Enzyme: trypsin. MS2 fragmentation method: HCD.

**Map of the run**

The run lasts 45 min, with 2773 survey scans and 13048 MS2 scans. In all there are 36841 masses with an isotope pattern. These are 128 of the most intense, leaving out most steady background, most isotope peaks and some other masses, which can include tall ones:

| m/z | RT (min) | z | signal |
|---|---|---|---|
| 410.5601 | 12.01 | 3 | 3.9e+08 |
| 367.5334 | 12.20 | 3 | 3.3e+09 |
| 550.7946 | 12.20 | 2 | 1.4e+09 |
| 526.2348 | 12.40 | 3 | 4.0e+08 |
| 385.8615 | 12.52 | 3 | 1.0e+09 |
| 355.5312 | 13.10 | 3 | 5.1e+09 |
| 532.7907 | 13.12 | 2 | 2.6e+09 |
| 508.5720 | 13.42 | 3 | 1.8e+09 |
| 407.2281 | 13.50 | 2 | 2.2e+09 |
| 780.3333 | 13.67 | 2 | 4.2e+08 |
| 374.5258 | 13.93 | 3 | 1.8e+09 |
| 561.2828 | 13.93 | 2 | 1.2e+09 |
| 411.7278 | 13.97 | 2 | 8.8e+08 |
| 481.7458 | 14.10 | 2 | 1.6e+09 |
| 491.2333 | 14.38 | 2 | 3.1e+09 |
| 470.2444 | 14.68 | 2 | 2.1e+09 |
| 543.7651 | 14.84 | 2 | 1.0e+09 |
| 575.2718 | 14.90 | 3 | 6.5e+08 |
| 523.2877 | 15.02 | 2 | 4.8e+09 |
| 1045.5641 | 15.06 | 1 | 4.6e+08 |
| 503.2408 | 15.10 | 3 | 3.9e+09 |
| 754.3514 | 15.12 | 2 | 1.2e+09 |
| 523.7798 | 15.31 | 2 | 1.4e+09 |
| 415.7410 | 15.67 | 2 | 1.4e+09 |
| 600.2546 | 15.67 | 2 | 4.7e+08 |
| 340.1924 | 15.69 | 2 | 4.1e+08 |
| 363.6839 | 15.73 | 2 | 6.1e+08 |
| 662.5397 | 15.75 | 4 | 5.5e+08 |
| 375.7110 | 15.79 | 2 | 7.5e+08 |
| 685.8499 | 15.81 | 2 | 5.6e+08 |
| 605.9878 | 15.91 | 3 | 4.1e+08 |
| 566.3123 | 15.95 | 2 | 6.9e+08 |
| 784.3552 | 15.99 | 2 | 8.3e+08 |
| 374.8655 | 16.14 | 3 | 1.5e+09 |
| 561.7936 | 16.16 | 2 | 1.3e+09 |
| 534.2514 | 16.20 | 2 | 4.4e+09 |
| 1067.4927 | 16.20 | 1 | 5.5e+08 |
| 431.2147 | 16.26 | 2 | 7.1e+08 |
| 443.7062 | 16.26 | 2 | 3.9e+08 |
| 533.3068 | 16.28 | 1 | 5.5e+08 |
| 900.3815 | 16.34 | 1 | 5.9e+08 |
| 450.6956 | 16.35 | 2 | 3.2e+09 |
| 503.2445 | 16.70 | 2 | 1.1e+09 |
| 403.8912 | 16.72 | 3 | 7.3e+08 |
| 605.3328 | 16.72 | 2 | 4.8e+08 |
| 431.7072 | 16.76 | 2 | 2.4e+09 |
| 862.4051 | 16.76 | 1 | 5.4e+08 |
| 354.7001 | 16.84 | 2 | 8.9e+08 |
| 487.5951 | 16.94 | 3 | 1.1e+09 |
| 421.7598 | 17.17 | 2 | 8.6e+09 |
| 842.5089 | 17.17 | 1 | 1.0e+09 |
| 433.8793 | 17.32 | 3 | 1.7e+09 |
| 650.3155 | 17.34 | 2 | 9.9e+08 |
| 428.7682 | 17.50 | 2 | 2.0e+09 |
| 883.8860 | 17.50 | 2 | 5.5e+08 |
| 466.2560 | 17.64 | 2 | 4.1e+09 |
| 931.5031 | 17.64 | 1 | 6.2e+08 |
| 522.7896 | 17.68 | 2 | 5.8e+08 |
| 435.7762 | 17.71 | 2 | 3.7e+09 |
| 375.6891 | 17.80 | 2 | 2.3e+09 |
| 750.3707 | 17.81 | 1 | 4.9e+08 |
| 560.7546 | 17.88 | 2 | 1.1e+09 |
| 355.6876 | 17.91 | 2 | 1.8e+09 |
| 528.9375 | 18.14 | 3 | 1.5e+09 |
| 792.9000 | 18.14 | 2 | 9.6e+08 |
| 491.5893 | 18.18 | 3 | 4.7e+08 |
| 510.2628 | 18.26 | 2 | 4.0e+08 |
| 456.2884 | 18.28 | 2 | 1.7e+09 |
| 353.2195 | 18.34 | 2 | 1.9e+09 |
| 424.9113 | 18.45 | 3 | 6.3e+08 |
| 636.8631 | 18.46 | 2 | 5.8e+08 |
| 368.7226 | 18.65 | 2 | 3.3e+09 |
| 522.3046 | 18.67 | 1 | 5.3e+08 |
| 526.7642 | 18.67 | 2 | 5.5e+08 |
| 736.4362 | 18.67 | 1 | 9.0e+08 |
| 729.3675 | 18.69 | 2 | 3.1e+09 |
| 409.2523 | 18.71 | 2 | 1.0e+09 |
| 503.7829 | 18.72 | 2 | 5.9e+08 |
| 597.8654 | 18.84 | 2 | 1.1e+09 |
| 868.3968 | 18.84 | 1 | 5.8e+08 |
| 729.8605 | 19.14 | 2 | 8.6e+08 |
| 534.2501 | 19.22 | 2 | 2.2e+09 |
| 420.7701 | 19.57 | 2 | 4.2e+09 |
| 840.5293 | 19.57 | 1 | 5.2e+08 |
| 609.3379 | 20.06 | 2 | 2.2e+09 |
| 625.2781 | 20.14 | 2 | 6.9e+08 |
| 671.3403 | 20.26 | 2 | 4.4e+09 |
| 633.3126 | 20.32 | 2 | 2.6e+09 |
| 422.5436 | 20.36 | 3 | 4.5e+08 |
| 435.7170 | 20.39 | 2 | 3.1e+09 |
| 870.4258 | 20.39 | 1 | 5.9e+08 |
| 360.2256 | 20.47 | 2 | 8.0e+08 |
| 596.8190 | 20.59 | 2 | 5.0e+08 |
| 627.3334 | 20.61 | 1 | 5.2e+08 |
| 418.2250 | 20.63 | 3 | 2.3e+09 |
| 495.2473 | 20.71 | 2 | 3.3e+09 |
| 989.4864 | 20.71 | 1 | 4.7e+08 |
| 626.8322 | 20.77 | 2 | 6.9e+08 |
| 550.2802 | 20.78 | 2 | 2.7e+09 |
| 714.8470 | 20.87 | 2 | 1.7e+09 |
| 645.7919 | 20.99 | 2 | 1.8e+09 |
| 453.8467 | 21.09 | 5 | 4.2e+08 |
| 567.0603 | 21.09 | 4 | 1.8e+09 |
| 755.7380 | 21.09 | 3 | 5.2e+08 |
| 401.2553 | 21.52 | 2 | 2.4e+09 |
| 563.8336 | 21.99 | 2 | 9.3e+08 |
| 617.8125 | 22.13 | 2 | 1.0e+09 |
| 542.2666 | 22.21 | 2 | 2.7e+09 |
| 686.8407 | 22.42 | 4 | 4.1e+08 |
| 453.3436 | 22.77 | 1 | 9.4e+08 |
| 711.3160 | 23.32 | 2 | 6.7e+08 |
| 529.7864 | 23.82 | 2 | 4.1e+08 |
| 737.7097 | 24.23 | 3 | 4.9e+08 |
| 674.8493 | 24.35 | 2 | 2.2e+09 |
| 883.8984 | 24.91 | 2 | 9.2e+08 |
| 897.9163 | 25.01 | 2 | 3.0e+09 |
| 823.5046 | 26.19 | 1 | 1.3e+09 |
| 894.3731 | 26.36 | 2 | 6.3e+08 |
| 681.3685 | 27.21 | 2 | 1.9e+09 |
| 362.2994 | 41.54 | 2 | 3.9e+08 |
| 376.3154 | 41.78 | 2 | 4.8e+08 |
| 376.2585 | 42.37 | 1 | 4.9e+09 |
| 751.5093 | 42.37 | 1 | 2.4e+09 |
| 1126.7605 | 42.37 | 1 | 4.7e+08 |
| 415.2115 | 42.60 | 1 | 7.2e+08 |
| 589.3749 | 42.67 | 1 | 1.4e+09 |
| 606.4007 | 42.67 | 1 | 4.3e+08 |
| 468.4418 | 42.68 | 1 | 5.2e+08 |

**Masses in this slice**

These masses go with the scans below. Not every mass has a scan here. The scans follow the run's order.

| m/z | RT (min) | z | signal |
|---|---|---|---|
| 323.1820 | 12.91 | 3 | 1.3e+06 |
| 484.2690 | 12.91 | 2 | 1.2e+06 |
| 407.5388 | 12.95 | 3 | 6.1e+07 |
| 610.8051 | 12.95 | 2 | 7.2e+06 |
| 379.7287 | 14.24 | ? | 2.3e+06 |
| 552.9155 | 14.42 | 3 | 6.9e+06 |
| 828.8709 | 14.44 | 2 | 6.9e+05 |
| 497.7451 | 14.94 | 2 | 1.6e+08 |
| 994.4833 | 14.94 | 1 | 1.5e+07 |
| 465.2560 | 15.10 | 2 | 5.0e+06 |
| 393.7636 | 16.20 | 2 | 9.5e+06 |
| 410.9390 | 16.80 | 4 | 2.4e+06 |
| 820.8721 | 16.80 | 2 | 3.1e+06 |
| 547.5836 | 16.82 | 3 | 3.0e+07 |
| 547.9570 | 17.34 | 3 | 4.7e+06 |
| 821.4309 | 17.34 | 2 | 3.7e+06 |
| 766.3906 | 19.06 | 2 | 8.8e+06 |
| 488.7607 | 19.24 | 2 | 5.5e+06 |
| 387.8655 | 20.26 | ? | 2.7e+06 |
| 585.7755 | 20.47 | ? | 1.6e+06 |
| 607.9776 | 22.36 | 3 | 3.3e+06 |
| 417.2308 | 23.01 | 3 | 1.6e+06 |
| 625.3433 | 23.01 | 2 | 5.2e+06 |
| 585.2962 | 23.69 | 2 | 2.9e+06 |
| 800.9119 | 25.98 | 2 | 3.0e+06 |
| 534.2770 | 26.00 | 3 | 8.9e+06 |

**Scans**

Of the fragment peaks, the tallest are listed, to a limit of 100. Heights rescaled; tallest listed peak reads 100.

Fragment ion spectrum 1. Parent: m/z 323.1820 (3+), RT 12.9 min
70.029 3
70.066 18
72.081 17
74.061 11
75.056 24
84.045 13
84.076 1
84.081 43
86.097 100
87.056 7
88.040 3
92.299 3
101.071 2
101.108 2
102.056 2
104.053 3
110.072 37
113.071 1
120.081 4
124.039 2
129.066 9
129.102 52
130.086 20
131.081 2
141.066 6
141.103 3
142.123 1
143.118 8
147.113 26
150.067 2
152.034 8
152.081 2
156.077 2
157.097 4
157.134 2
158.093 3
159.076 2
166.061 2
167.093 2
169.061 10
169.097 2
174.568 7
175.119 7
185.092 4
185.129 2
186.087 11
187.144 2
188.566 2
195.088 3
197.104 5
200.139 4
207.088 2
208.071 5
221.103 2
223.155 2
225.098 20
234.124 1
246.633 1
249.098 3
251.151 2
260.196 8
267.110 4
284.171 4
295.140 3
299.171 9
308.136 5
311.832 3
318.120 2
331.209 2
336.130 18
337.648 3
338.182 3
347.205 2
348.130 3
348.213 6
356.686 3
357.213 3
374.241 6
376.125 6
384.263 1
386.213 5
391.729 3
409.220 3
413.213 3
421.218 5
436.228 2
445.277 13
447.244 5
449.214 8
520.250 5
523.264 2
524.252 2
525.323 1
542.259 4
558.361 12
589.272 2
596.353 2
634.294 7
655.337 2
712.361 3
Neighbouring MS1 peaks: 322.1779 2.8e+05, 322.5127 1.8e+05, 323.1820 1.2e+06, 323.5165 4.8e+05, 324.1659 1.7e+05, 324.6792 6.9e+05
Peak assignments: 147.11 y1 +K; 74.06 y1 2+; 260.20 y2 +L; 374.24 y3 +N; 445.28 y4 +A; 558.36 y5 +L; 348.21 y6 2+ +H; 391.73 y7 2+ +S; 186.09 b2 +GQ; 523.26 b5 +SHL; 129.10 y1-H2O; 130.09 y1-NH3; 357.21 y3-NH3; 447.24 y8-NH3 2+; 169.06 b2-NH3; 158.09 a2; 299.17 int. LAN; 338.18 int. SHL; 409.22 int. SHLA; 436.23 int. HLAN; 84.05 Imm-Q-NH3; 84.08 Imm-K-NH3; 86.10 Imm-L/I; 87.06 Imm-N; 101.07 Imm-Q; 101.11 Imm-K; 110.07 Imm-H
Assignment: GQSHLANLK
Conf.: confident, 99%

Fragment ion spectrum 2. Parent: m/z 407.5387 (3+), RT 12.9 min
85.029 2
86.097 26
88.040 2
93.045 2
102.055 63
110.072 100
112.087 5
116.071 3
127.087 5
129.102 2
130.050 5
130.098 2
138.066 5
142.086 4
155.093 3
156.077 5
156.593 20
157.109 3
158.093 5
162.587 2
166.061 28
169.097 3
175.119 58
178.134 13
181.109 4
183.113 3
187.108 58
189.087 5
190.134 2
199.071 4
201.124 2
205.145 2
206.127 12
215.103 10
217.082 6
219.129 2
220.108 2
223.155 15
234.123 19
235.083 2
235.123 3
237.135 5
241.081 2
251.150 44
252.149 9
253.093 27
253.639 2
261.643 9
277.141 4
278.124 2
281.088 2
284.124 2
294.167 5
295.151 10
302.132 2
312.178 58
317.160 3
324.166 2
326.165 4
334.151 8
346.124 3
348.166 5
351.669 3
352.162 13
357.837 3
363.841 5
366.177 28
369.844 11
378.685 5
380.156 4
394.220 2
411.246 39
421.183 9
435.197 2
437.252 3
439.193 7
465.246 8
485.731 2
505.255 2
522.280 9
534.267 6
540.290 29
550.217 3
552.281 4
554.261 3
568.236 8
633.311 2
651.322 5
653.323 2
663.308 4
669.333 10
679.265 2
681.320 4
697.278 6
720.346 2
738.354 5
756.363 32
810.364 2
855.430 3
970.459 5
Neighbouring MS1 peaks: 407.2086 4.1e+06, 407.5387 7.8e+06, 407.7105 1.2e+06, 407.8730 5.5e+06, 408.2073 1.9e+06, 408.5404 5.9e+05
Peak assignments: 175.12 y1 +R; 312.18 y2 +H; 156.59 y2 2+; 411.25 y3 +V; 206.13 y3 2+; 540.29 y4 +E; 669.33 y5 +E; 756.36 y6 +S; 378.69 y6 2+; 855.43 y7 +V; 970.46 y8 +D; 485.73 y8 2+; 554.26 y9 2+ +H; 369.84 y9 3+; 251.15 b2 +LH; 366.18 b3 +D; 465.25 b4 +V; 552.28 b5 +S; 681.32 b6 +E; 810.36 b7 +E; 157.11 y1-H2O; 158.09 y1-NH3; 294.17 y2-H2O; 295.15 y2-NH3; 394.22 y3-NH3; 522.28 y4-H2O; 261.64 y4-H2O 2+; 651.32 y5-H2O; 326.17 y5-H2O 2+; 738.35 y6-H2O; 348.17 b3-H2O; 534.27 b5-H2O; 663.31 b6-H2O; 223.16 a2; 437.25 a4; 653.32 a6; 169.10 int. VS-H2O; 187.11 int. VS; 189.09 int. SE-CO; 199.07 int. SE-H2O; 215.10 int. DV; 217.08 int. SE; 237.14 int. VH; 253.09 int. HD; 284.12 int. DVS-H2O; 302.13 int. DVS; 346.12 int. SEE; 352.16 int. HDV; 439.19 int. HDVS; 86.10 Imm-L/I; 88.04 Imm-D; 102.06 Imm-E; 110.07 Imm-H; 112.09 Imm-R-NH3
Assignment: LHDVSEEVHR
Conf.: confident, 99%

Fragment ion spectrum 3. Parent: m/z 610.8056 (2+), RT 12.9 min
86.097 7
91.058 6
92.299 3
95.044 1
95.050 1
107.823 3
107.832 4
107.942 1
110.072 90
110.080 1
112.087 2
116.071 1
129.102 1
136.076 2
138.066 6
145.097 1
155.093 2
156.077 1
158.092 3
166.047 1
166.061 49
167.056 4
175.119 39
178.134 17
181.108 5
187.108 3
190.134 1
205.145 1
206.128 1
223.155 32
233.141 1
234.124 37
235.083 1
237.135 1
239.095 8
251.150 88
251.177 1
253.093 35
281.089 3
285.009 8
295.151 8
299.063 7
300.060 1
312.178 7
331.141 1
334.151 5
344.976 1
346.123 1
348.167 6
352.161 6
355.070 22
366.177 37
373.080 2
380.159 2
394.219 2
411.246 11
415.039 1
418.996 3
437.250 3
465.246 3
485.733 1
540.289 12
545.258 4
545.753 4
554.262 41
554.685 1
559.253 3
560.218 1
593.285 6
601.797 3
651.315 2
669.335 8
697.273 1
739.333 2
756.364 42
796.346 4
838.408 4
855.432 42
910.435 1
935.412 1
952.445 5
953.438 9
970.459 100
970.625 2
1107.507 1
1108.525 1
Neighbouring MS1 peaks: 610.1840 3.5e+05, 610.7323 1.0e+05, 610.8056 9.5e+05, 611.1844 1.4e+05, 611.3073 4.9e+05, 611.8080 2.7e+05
Same neutral mass as scan 2, at another charge and at about the same time. Shared peaks include scan 2's y3, y4, y5, y6, y7, y8, y8 2+ and y9 2+.
Peak assignments: 175.12 y1 +R; 312.18 y2 +H; 411.25 y3 +V; 540.29 y4 +E; 669.34 y5 +E; 756.36 y6 +S; 855.43 y7 +V; 970.46 y8 +D; 485.73 y8 2+; 554.26 y9 2+ +H; 251.15 b2 +LH; 366.18 b3 +D; 465.25 b4 +V; 158.09 y1-NH3; 295.15 y2-NH3; 394.22 y3-NH3; 651.32 y5-H2O; 739.33 y6-NH3; 838.41 y7-NH3; 952.45 y8-H2O; 953.44 y8-NH3; 545.26 y9-H2O 2+; 545.75 y9-NH3 2+; 233.14 b2-H2O; 348.17 b3-H2O; 223.16 a2; 437.25 a4; 601.80 precursor-H2O 2+; 187.11 int. VS; 237.14 int. VH; 253.09 int. HD; 346.12 int. SEE; 352.16 int. HDV; 86.10 Imm-L/I; 110.07 Imm-H; 112.09 Imm-R-NH3
Assignment: LHDVSEEVHR
Conf.: confident, 99%

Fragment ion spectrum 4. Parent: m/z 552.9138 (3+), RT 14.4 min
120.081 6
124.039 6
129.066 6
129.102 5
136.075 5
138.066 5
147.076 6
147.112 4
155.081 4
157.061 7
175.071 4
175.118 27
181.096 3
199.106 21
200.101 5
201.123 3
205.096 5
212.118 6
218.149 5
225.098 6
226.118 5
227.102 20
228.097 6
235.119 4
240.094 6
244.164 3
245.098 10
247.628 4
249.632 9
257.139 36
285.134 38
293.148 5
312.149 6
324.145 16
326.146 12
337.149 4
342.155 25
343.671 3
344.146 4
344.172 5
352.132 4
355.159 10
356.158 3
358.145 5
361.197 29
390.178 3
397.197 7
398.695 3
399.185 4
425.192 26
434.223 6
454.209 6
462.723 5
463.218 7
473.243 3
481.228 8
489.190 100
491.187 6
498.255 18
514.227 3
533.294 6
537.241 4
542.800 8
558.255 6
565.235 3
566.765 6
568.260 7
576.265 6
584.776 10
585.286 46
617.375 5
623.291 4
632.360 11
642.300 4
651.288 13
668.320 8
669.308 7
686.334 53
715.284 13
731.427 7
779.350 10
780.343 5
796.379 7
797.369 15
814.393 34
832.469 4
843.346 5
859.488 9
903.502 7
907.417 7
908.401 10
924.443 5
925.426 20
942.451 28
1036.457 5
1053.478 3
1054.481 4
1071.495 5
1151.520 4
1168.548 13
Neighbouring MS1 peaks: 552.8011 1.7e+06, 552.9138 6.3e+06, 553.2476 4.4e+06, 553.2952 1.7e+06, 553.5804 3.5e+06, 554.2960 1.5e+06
Peak assignments: 175.12 y1 +R; 361.20 y2 +W; 498.26 y3 +H; 249.63 y3 2+; 585.29 y4 +S; 293.15 y4 2+; 686.33 y5 +T; 343.67 y5 2+; 814.39 y6 +Q; 942.45 y7 +Q; 1071.50 y8 +E; 1168.55 y9 +P; 584.78 y9 2+; 285.13 b2 +HF; 342.16 b3 +G; 489.19 b4 +M[Oxidation]; 245.10 b4 2+; 715.28 b6 +PE; 358.15 b6 2+; 843.35 b7 +Q; 344.17 y2-NH3; 481.23 y3-NH3; 568.26 y4-NH3; 668.32 y5-H2O; 669.31 y5-NH3; 796.38 y6-H2O; 797.37 y6-NH3; 398.70 y6-H2O 2+; 399.19 y6-NH3 2+; 924.44 y7-H2O; 925.43 y7-NH3; 462.72 y7-H2O 2+; 463.22 y7-NH3 2+; 1053.48 y8-H2O; 1151.52 y9-NH3; 576.27 y9-NH3 2+; 324.15 b3-H2O; 425.19 b4-CH4SO; 651.29 b6-CH4SO; 779.35 b7-CH4SO; 257.14 a2; 199.11 int. PE-CO; 205.10 int. FG; 225.10 int. SH; 227.10 int. PE; 326.15 int. TSH; 337.15 int. PEQ-H2O; 352.13 int. FGM[Oxidation]; 355.16 int. PEQ; 120.08 Imm-F; 1054.48 y8-H2O 13C
Assignment: HFGM[Oxidation]PEQQTSHWR
Conf.: confident, 99%

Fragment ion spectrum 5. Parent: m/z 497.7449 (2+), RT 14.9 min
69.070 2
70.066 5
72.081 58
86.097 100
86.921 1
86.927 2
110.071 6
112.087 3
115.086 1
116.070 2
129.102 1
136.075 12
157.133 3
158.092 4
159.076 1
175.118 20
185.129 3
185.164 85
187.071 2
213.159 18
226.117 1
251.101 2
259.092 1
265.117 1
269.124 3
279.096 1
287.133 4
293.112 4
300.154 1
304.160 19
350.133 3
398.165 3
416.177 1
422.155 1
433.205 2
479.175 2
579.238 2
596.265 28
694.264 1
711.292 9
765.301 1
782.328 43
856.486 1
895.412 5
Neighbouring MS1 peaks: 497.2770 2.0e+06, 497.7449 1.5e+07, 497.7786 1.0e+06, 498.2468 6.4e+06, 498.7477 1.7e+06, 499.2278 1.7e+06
Peak assignments: 175.12 y1 +R; 304.16 y2 +E; 433.21 y3 +E; 596.27 y4 +Y; 711.29 y5 +D; 782.33 y6 +A; 895.41 y7 +I; 213.16 b2 +VI; 158.09 y1-NH3; 287.13 y2-NH3; 416.18 y3-NH3; 579.24 y4-NH3; 694.26 y5-NH3; 765.30 y6-NH3; 185.16 a2; 157.13 int. IA-CO; 159.08 int. AD-CO; 185.13 int. IA; 187.07 int. AD; 251.10 int. DY-CO; 259.09 int. EE; 265.12 int. YE-CO; 279.10 int. DY; 293.11 int. YE; 300.15 int. IAD; 350.13 int. ADY; 422.16 int. YEE; 479.18 int. ADYE; 72.08 Imm-V; 86.10 Imm-L/I; 112.09 Imm-R-NH3; 136.08 Imm-Y
Assignment: VIADYEER
Conf.: confident, 99%

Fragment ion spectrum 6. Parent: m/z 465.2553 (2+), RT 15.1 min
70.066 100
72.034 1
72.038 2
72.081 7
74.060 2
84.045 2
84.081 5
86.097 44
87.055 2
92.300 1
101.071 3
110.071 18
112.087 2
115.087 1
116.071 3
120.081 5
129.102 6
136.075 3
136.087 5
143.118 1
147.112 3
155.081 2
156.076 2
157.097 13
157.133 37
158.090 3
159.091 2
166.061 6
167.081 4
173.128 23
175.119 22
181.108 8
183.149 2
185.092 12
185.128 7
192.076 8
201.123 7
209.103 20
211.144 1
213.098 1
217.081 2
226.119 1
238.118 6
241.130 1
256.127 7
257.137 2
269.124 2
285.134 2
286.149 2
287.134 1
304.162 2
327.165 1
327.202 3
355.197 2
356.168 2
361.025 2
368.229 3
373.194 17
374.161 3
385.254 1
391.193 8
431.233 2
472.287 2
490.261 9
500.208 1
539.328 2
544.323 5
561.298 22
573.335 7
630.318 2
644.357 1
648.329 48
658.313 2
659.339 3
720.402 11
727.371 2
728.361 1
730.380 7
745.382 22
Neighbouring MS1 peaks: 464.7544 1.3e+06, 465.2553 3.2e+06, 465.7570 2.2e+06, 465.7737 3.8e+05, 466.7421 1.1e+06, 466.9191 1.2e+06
Peak assignments: 175.12 y1 +R; 304.16 y2 +E; 391.19 y3 +S; 490.26 y4 +V; 561.30 y5 +A; 648.33 y6 +S; 745.38 y7 +P; 373.19 y7 2+; 185.13 b2 +AL; 158.09 y1-NH3; 286.15 y2-H2O; 287.13 y2-NH3; 630.32 y6-H2O; 727.37 y7-H2O; 728.36 y7-NH3; 157.13 a2; 157.10 int. PS-CO; 167.08 int. PS-H2O; 183.15 int. LP-CO; 185.09 int. PS; 211.14 int. LP; 217.08 int. SE; 238.12 int. PSA-H2O; 256.13 int. PSA; 355.20 int. PSAV; 70.07 Imm-P; 72.08 Imm-V; 84.05 Imm-E-H2O; 86.10 Imm-L/I; 112.09 Imm-R-NH3
Assignment: ALPSAVSER
Conf.: confident, 99%

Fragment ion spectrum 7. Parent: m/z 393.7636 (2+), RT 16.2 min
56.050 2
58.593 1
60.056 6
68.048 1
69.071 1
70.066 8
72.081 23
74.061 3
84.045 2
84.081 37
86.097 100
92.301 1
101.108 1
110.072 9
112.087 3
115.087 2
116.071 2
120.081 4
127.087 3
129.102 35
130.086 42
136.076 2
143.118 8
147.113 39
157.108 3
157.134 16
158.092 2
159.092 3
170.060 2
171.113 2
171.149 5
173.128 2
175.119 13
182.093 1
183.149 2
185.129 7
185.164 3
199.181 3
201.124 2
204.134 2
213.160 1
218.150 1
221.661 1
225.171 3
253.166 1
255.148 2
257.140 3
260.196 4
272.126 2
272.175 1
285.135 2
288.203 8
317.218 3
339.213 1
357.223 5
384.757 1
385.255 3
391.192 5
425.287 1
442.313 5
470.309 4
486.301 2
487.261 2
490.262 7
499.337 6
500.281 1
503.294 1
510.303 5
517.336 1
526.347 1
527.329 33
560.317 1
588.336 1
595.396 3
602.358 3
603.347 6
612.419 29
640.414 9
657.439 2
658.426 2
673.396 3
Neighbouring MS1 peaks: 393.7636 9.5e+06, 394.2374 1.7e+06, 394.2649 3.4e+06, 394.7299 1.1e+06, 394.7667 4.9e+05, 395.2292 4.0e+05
Peak assignments: 147.11 y1 +K; 260.20 y2 +L; 317.22 y3 +G; 517.34 y5 +SL; 357.22 b3 +RIS; 470.31 b4 +L; 527.33 b5 +G; 640.41 b6 +L; 129.10 y1-H2O; 130.09 y1-NH3; 253.17 b2-NH3; 339.21 b3-H2O; 510.30 b5-NH3; 442.31 a4; 499.34 a5; 612.42 a6; 384.76 precursor-H2O 2+; 143.12 int. LG-CO; 171.11 int. LG; 173.13 int. IS-CO; 201.12 int. IS; 84.08 Imm-K-NH3; 86.10 Imm-L/I; 101.11 Imm-K; 112.09 Imm-R-NH3
Assignment: RISLGLK
Conf.: confident, 98%

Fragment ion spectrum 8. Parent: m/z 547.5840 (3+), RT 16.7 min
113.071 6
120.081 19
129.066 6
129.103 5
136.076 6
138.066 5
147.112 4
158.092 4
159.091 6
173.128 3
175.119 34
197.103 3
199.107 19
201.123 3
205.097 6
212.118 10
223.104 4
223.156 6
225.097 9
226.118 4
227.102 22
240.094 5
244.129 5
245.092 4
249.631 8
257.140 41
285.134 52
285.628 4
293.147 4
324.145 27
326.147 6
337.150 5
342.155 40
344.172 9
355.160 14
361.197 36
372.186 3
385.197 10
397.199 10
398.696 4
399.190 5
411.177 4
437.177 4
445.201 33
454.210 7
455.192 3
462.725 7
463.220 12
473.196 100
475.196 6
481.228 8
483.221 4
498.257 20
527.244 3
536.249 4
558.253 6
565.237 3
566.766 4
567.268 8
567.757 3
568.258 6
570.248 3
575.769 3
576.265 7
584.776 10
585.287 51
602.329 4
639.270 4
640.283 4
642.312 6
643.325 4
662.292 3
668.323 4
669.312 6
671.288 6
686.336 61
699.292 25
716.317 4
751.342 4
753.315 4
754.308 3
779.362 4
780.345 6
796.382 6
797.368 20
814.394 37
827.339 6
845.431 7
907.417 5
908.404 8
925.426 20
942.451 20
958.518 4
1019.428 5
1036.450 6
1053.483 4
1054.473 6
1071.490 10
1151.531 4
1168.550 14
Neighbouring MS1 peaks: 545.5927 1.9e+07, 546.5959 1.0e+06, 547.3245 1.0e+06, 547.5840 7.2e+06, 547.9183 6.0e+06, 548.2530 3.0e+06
Compared with scan 4, this peptide measures about 15.99 Da lighter. Recurring here: scan 4's y4, y4 2+, y5, y6, y7, y8, y9 and y9 2+. Moved by the same mass: scan 4's b4 to 473.20, b6 to 699.29.
Peak assignments: 175.12 y1 +R; 361.20 y2 +W; 498.26 y3 +H; 249.63 y3 2+; 585.29 y4 +S; 293.15 y4 2+; 686.34 y5 +T; 814.39 y6 +Q; 942.45 y7 +Q; 1071.49 y8 +E; 536.25 y8 2+; 1168.55 y9 +P; 584.78 y9 2+; 285.13 b2 +HF; 342.16 b3 +G; 473.20 b4 +M; 570.25 b5 +P; 285.63 b5 2+; 699.29 b6 +E; 158.09 y1-NH3; 344.17 y2-NH3; 481.23 y3-NH3; 568.26 y4-NH3; 668.32 y5-H2O; 669.31 y5-NH3; 796.38 y6-H2O; 797.37 y6-NH3; 398.70 y6-H2O 2+; 399.19 y6-NH3 2+; 925.43 y7-NH3; 462.73 y7-H2O 2+; 463.22 y7-NH3 2+; 1053.48 y8-H2O; 1054.47 y8-NH3; 527.24 y8-H2O 2+; 575.77 y9-H2O 2+; 576.27 y9-NH3 2+; 324.15 b3-H2O; 257.14 a2; 445.20 a4; 197.10 int. SH-CO; 199.11 int. PE-CO; 205.10 int. FG; 225.10 int. SH; 227.10 int. PE; 326.15 int. TSH; 337.15 int. PEQ-H2O; 355.16 int. PEQ; 411.18 int. SHW; 483.22 int. PEQQ; 120.08 Imm-F; 159.09 Imm-W
Assignment: HFGMPEQQTSHWR
Conf.: confident, 99%

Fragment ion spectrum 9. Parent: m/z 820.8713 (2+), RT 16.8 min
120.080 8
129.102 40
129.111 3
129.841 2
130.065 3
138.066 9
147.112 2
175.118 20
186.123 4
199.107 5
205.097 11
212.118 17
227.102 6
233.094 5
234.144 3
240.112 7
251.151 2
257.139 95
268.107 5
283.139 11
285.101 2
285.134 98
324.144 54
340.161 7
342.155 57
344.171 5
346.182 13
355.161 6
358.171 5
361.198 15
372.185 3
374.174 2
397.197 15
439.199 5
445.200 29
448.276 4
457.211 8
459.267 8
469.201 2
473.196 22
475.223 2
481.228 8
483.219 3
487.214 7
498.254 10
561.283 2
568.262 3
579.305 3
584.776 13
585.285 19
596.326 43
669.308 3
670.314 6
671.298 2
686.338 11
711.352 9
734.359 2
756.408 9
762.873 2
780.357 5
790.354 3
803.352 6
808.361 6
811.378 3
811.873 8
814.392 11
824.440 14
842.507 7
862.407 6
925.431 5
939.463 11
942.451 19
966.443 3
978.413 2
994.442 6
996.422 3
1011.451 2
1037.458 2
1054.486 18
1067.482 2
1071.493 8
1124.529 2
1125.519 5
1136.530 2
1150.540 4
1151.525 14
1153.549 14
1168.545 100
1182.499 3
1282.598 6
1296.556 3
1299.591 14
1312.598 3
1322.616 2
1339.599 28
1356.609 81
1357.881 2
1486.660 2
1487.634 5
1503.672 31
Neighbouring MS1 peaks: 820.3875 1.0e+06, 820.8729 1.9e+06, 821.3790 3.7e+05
Same neutral mass as scan 8, at another charge and at about the same time. Recurring here: that scan's y3, y4, y5, y6, y7, y8, y9 and y9 2+.
Peak assignments: 175.12 y1 +R; 361.20 y2 +W; 498.25 y3 +H; 585.29 y4 +S; 686.34 y5 +T; 814.39 y6 +Q; 942.45 y7 +Q; 1071.49 y8 +E; 1168.55 y9 +P; 584.78 y9 2+; 1299.59 y10 +M; 1356.61 y11 +G; 1503.67 y12 +F; 285.13 b2 +HF; 342.16 b3 +G; 473.20 b4 +M; 344.17 y2-NH3; 481.23 y3-NH3; 568.26 y4-NH3; 669.31 y5-NH3; 925.43 y7-NH3; 1150.54 y9-H2O; 1151.53 y9-NH3; 1486.66 y12-NH3; 324.14 b3-H2O; 469.20 b8-H2O 2+; 257.14 a2; 445.20 a4; 811.87 precursor-H2O 2+; 199.11 int. PE-CO; 205.10 int. FG; 227.10 int. PE; 340.16 int. QQT-H2O; 355.16 int. PEQ; 358.17 int. QQT; 483.22 int. PEQQ; 487.21 int. EQQT; 671.30 int. PEQQTS; 120.08 Imm-F
Assignment: HFGMPEQQTSHWR
Conf.: confident, 99%

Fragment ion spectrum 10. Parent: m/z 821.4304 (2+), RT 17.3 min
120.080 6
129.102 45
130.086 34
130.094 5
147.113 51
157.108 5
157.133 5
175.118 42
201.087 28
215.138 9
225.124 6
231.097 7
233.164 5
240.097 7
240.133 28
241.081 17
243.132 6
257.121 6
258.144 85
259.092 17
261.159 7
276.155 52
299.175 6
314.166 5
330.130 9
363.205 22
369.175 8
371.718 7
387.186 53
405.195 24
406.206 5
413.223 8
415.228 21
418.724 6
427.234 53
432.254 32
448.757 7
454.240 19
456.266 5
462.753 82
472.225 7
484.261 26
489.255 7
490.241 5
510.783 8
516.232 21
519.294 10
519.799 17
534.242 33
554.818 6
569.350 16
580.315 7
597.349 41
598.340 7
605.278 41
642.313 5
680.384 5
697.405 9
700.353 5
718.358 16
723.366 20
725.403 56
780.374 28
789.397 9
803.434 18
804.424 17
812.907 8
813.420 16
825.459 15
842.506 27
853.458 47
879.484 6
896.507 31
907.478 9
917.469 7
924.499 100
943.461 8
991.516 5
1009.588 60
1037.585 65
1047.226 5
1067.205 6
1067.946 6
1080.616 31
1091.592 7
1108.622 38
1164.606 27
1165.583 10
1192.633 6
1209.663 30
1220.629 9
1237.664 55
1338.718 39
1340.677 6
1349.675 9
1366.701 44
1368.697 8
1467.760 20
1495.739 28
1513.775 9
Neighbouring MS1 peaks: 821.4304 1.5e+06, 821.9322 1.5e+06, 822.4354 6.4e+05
Peak assignments: 147.11 y1 +K; 276.16 y2 +E; 405.20 y3 +E; 534.24 y4 +E; 605.28 y5 +A; 718.36 y6 +L; 789.40 y7 +A; 917.47 y8 +Q; 413.22 b3 +RQQ; 484.26 b4 +A; 597.35 b5 +L; 725.40 b6 +Q; 853.46 b7 +Q; 427.23 b7 2+; 924.50 b8 +A; 462.75 b8 2+; 1037.59 b9 +L; 519.29 b9 2+; 1108.62 b10 +A; 554.82 b10 2+; 1237.66 b11 +E; 1366.70 b12 +E; 1495.74 b13 +E; 129.10 y1-H2O; 130.09 y1-NH3; 258.14 y2-H2O; 387.19 y3-H2O; 516.23 y4-H2O; 700.35 y6-H2O; 1340.68 y12-NH3; 1467.76 y13-H2O; 580.32 b5-NH3; 418.72 b7-NH3 2+; 907.48 b8-NH3; 454.24 b8-NH3 2+; 510.78 b9-NH3 2+; 1091.59 b10-NH3; 1220.63 b11-NH3; 1349.68 b12-NH3; 456.27 a4; 569.35 a5; 697.41 a6; 896.51 a8; 1009.59 a9; 1209.66 a11; 1338.72 a12; 812.91 precursor-NH3 2+; 201.09 int. AE; 231.10 int. EE-CO; 241.08 int. EE-H2O; 259.09 int. EE; 330.13 int. AEE
Assignment: RQQALQQALAEEEK
Conf.: confident, 99%

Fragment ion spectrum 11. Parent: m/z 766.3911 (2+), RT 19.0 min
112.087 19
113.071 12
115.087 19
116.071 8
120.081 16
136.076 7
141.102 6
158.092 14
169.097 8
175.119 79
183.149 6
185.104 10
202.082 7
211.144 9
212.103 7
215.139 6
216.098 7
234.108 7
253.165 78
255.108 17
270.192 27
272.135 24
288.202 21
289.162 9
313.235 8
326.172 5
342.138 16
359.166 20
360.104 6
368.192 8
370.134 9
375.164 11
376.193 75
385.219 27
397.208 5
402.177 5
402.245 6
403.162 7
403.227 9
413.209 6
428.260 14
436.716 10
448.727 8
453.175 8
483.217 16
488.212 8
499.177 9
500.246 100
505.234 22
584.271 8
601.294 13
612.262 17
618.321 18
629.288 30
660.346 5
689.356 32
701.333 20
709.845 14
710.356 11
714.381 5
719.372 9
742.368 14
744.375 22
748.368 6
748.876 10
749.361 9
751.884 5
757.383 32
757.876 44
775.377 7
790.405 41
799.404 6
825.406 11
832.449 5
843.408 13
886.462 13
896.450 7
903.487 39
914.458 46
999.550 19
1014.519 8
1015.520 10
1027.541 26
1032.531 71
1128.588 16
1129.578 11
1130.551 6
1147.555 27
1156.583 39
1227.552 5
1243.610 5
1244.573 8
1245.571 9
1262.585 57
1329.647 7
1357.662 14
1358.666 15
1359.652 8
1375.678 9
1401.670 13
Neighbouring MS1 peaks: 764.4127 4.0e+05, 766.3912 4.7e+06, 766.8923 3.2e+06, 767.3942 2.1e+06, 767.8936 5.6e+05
Peak assignments: 175.12 y1 +R; 289.16 y2 +N; 376.19 y3 +S; 505.23 y4 +E; 618.32 y5 +I; 689.36 y6 +A; 790.41 y7 +T; 903.49 y8 +L; 1032.53 y9 +E; 1147.56 y10 +D; 1262.59 y11 +D; 709.85 y12 2+ +R; 270.19 b2 +IR; 385.22 b3 +D; 500.25 b4 +D; 629.29 b5 +E; 742.37 b6 +L; 914.46 b8 +TA; 1027.54 b9 +I; 1156.58 b10 +E; 1243.61 b11 +S; 1357.66 b12 +N; 158.09 y1-NH3; 272.14 y2-NH3; 359.17 y3-NH3; 488.21 y4-NH3; 601.29 y5-NH3; 886.46 y8-NH3; 1014.52 y9-H2O; 1244.57 y11-H2O; 1401.67 y12-NH3; 701.33 y12-NH3 2+; 253.17 b2-NH3; 368.19 b3-NH3; 483.22 b4-NH3; 612.26 b5-NH3; 825.41 b7-H2O; 413.21 b7-H2O 2+; 896.45 b8-H2O; 448.73 b8-H2O 2+; 714.38 a6; 999.55 a9; 1128.59 a10; 757.38 precursor-H2O 2+; 757.88 precursor-NH3 2+; 202.08 int. SN; 215.14 int. LT; 360.10 int. DDE; 112.09 Imm-R-NH3; 1015.52 y9-H2O 13C; 1245.57 y11-H2O 13C; 1358.67 b12 13C
Assignment: IRDDELTAIESNR
Conf.: confident, 99%

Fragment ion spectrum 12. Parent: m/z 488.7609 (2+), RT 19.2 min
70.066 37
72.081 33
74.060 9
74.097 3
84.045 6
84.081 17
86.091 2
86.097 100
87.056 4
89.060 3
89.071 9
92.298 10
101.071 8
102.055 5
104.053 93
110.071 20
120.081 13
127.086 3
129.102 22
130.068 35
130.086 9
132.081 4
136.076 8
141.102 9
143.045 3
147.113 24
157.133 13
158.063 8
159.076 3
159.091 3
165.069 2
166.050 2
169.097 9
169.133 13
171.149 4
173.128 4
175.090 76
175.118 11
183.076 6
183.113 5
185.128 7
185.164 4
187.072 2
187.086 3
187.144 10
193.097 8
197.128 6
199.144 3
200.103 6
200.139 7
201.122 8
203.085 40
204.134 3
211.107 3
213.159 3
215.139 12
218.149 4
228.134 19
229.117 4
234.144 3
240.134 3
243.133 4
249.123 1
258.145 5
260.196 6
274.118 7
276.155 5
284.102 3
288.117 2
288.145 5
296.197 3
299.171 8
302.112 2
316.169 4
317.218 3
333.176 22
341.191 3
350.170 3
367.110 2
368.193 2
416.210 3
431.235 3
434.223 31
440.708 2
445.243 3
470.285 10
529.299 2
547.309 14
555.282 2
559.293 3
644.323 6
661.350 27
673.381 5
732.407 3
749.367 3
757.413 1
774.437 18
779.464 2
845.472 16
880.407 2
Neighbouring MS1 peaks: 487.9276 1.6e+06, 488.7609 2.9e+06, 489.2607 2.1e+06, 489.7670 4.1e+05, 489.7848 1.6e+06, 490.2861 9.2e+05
Peak assignments: 147.11 y1 +K; 276.16 y2 +E; 333.18 y3 +G; 434.22 y4 +T; 547.31 y5 +L; 661.35 y6 +N; 774.44 y7 +L; 845.47 y8 +A; 203.09 b2 +MA; 316.17 b3 +L; 129.10 y1-H2O; 130.09 y1-NH3; 258.15 y2-H2O; 416.21 y4-H2O; 529.30 y5-H2O; 644.32 y6-NH3; 757.41 y7-NH3; 175.09 a2; 157.13 int. AL-CO; 159.08 int. TG; 185.13 int. AL; 187.07 int. GE; 187.14 int. LT-CO; 197.13 int. LT-H2O; 200.14 int. LN-CO; 215.14 int. LT; 228.13 int. LN; 288.12 int. TGE; 299.17 int. ALN; 74.06 Imm-T; 84.05 Imm-E-H2O; 84.08 Imm-K-NH3; 86.10 Imm-L/I; 87.06 Imm-N; 102.06 Imm-E; 104.05 Imm-M
Assignment: MALNLTGEK
Conf.: confident, 99%

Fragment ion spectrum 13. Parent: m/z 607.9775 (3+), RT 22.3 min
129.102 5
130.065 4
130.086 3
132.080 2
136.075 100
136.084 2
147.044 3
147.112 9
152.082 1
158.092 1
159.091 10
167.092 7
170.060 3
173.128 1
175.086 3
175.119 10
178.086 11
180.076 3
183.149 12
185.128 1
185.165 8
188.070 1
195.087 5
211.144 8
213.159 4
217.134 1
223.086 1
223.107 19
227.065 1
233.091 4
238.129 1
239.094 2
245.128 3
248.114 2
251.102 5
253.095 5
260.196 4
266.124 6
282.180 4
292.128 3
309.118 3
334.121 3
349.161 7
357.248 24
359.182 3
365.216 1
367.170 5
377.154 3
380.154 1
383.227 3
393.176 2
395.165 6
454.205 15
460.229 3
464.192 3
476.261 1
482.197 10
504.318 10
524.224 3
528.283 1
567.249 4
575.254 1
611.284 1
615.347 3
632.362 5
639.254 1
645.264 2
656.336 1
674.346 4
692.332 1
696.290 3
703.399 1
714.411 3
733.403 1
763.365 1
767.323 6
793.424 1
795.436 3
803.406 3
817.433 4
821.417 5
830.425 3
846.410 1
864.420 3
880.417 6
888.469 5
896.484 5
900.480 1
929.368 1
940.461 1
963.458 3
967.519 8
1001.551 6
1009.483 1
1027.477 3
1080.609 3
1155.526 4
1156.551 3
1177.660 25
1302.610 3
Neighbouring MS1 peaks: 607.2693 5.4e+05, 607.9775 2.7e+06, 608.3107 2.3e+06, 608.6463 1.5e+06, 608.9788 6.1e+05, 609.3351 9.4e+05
Peak assignments: 147.11 y1 +K; 260.20 y2 +L; 357.25 y3 +P; 504.32 y4 +F; 795.44 y6 +YQ; 896.48 y7 +T; 967.52 y8 +A; 1080.61 y9 +I; 1177.66 y10 +P; 251.10 b2 +YS; 645.26 b6; 1027.48 b10; 129.10 y1-H2O; 130.09 y1-NH3; 615.35 y5-NH3; 821.42 y15-NH3 2+; 233.09 b2-H2O; 1009.48 b10-H2O; 223.11 a2; 167.09 int. GH-CO; 183.15 int. PI-CO; 185.13 int. IA; 195.09 int. GH; 211.14 int. PI; 217.13 int. FP-CO; 245.13 int. FP; 266.12 int. AGH; 282.18 int. PIA; 292.13 int. YQ; 383.23 int. PIAT; 393.18 int. TYQ; 395.17 int. EAGH; 674.35 int. PIATYQ; 136.08 Imm-Y
Assignment: YSEAGHPIATYQFPLK
Conf.: confident, 99%

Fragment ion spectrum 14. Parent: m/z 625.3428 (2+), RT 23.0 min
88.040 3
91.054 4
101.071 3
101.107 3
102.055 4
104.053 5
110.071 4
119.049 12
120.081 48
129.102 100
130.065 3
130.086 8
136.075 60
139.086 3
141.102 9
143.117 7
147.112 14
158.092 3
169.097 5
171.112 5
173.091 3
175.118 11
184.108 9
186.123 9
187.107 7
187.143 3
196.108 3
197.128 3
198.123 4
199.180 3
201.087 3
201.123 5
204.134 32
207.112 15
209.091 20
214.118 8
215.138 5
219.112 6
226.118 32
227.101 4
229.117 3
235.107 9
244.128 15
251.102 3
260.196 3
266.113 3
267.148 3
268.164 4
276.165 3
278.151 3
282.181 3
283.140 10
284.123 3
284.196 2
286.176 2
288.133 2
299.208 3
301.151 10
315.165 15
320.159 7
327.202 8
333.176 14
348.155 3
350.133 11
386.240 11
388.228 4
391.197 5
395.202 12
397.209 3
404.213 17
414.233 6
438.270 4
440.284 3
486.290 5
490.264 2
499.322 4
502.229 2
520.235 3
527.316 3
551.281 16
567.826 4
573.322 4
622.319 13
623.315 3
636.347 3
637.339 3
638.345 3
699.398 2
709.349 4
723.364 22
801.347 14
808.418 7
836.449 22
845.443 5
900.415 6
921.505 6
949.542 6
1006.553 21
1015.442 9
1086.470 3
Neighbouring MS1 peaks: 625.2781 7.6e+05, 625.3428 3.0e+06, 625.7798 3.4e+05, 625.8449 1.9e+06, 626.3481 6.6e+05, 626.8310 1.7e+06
Peak assignments: 147.11 y1 +K; 204.13 y2 +G; 333.18 y3 +E; 404.21 y4 +A; 551.28 y5 +F; 622.32 y6 +A; 723.36 y7 +T; 836.45 y8 +L; 1006.55 y10 +GL; 567.83 y11 2+ +K; 244.13 b2 +DK; 301.15 b3 +G; 414.23 b4 +L; 527.32 b5 +L; 699.40 b7 +TA; 129.10 y1-H2O; 130.09 y1-NH3; 186.12 y2-H2O; 187.11 y2-NH3; 315.17 y3-H2O; 226.12 b2-H2O; 227.10 b2-NH3; 283.14 b3-H2O; 284.12 b3-NH3; 397.21 b4-NH3; 88.04 a1; 386.24 a4; 499.32 a5; 268.16 int. LTA-H2O; 284.20 int. GLL; 286.18 int. LTA; 299.21 int. KGL; 320.16 int. TAF; 348.16 int. FAE; 391.20 int. TAFA; 101.11 Imm-K; 102.06 Imm-E; 120.08 Imm-F
Assignment: DKGLLTAFAEGK
Conf.: confident, 99%

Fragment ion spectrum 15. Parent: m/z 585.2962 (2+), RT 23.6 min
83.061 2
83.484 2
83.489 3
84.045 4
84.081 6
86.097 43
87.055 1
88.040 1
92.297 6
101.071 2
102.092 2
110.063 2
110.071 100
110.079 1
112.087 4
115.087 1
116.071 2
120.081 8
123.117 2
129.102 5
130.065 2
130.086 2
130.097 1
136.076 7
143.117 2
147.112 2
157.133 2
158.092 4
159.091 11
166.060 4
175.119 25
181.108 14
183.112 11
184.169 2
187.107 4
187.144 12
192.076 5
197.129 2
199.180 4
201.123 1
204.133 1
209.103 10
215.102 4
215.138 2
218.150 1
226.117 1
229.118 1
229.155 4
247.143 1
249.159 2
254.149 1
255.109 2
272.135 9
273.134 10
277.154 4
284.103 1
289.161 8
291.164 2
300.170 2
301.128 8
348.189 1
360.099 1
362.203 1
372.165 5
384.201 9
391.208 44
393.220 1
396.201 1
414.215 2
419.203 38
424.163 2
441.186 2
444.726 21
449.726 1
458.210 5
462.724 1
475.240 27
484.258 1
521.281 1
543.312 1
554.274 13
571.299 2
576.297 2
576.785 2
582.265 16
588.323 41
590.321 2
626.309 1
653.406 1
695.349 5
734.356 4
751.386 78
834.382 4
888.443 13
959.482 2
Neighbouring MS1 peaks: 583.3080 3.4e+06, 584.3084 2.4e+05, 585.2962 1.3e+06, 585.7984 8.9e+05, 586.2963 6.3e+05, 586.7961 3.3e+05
Peak assignments: 175.12 y1 +R; 289.16 y2 +N; 475.24 y3 +W; 588.32 y4 +L; 751.39 y5 +Y; 888.44 y6 +H; 444.73 y6 2+; 959.48 y7 +A; 419.20 b4; 582.27 b5 +Y; 695.35 b6 +L; 158.09 y1-NH3; 272.14 y2-NH3; 458.21 y3-NH3; 571.30 y4-NH3; 734.36 y5-NH3; 84.05 a1; 183.11 a2; 254.15 a3; 391.21 a4; 554.27 a5; 576.79 precursor-NH3 2+; 181.11 int. AH-CO; 209.10 int. AH; 249.16 int. YL-CO; 273.13 int. HY-CO; 277.15 int. YL; 300.17 int. LW; 301.13 int. HY; 372.17 int. AHY; 414.22 int. HYL; 86.10 Imm-L/I; 87.06 Imm-N; 101.07 Imm-Q; 110.07 Imm-H; 112.09 Imm-R-NH3; 136.08 Imm-Y; 159.09 Imm-W
Assignment: [Gln->pyro-Glu]-QVAHYLWNR
Conf.: confident, 99%

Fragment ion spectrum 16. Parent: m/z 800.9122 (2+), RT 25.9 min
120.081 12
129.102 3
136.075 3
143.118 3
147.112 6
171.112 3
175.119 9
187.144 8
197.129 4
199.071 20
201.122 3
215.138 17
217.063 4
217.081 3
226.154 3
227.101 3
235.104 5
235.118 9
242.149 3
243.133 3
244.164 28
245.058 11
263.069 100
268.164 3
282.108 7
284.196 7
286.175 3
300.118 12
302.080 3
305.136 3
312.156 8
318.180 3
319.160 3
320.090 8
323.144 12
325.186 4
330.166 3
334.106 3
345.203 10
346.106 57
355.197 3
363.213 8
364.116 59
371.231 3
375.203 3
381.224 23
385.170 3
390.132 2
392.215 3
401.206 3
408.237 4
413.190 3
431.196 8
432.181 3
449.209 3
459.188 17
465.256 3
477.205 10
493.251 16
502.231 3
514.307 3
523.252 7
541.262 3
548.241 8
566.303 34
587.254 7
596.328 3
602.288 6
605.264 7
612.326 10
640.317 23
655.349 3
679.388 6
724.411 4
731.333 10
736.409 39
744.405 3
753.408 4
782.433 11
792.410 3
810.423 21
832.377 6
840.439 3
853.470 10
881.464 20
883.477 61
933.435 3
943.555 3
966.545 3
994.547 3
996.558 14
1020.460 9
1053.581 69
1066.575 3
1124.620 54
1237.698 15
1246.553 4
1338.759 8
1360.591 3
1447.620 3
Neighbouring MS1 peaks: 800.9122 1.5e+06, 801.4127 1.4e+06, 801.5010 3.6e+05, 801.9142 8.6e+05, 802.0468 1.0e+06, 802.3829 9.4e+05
Peak assignments: 147.11 y1 +K; 244.16 y2 +P; 381.22 y3 +H; 566.30 y5 +GQ; 679.39 y6 +I; 736.41 y7 +G; 883.48 y8 +F; 996.56 y9 +I; 1053.58 y10 +G; 1124.62 y11 +A; 1237.70 y12 +L; 1338.76 y13 +T; 263.07 b2 +M[Oxidation]D; 364.12 b3 +T; 477.21 b4 +L; 548.24 b5 +A; 605.26 b6 +G; 129.10 y1-H2O; 226.15 y2-H2O; 363.21 y3-H2O; 199.07 b2-CH4SO; 245.06 b2-H2O; 300.12 b3-CH4SO; 346.11 b3-H2O; 459.19 b4-H2O; 541.26 b6-CH4SO; 587.25 b6-H2O; 449.21 a4; 143.12 int. GI-CO; 171.11 int. GI; 187.14 int. TL-CO; 197.13 int. TL-H2O; 215.14 int. TL; 217.08 int. DT; 235.12 int. HP; 242.15 int. LAG; 268.16 int. TLA-H2O; 286.18 int. TLA; 312.16 int. DTL-H2O; 318.18 int. GIF; 323.14 int. GQH; 330.17 int. DTL; 375.20 int. GIFG; 401.21 int. DTLA; 120.08 Imm-F
Assignment: M[Oxidation]DTLAGIFGIGQHPK
Conf.: confident, 99%

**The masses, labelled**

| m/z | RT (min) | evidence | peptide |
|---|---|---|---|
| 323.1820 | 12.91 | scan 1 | GQSHLANLK |
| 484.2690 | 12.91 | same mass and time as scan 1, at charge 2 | GQSHLANLK |
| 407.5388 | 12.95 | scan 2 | LHDVSEEVHR |
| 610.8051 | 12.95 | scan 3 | LHDVSEEVHR |
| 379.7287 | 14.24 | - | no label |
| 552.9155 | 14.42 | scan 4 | HFGM[Oxidation]PEQQTSHWR |
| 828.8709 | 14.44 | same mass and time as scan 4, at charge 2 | HFGM[Oxidation]PEQQTSHWR |
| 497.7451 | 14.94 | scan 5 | VIADYEER |
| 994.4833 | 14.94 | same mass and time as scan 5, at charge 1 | VIADYEER |
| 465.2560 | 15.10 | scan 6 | ALPSAVSER |
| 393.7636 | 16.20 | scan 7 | RISLGLK |
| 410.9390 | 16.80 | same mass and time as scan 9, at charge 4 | HFGMPEQQTSHWR |
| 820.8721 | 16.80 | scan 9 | HFGMPEQQTSHWR |
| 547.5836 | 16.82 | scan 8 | HFGMPEQQTSHWR |
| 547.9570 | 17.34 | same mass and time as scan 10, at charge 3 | RQQALQQALAEEEK |
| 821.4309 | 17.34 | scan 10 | RQQALQQALAEEEK |
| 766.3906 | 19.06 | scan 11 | IRDDELTAIESNR |
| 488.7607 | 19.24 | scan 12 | MALNLTGEK |
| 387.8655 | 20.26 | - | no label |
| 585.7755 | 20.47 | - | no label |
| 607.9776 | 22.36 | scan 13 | YSEAGHPIATYQFPLK |
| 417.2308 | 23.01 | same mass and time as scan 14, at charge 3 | DKGLLTAFAEGK |
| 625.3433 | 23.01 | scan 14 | DKGLLTAFAEGK |
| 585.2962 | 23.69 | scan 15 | [Gln->pyro-Glu]-QVAHYLWNR |
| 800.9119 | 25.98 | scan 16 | M[Oxidation]DTLAGIFGIGQHPK |
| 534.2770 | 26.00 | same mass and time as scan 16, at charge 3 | M[Oxidation]DTLAGIFGIGQHPK |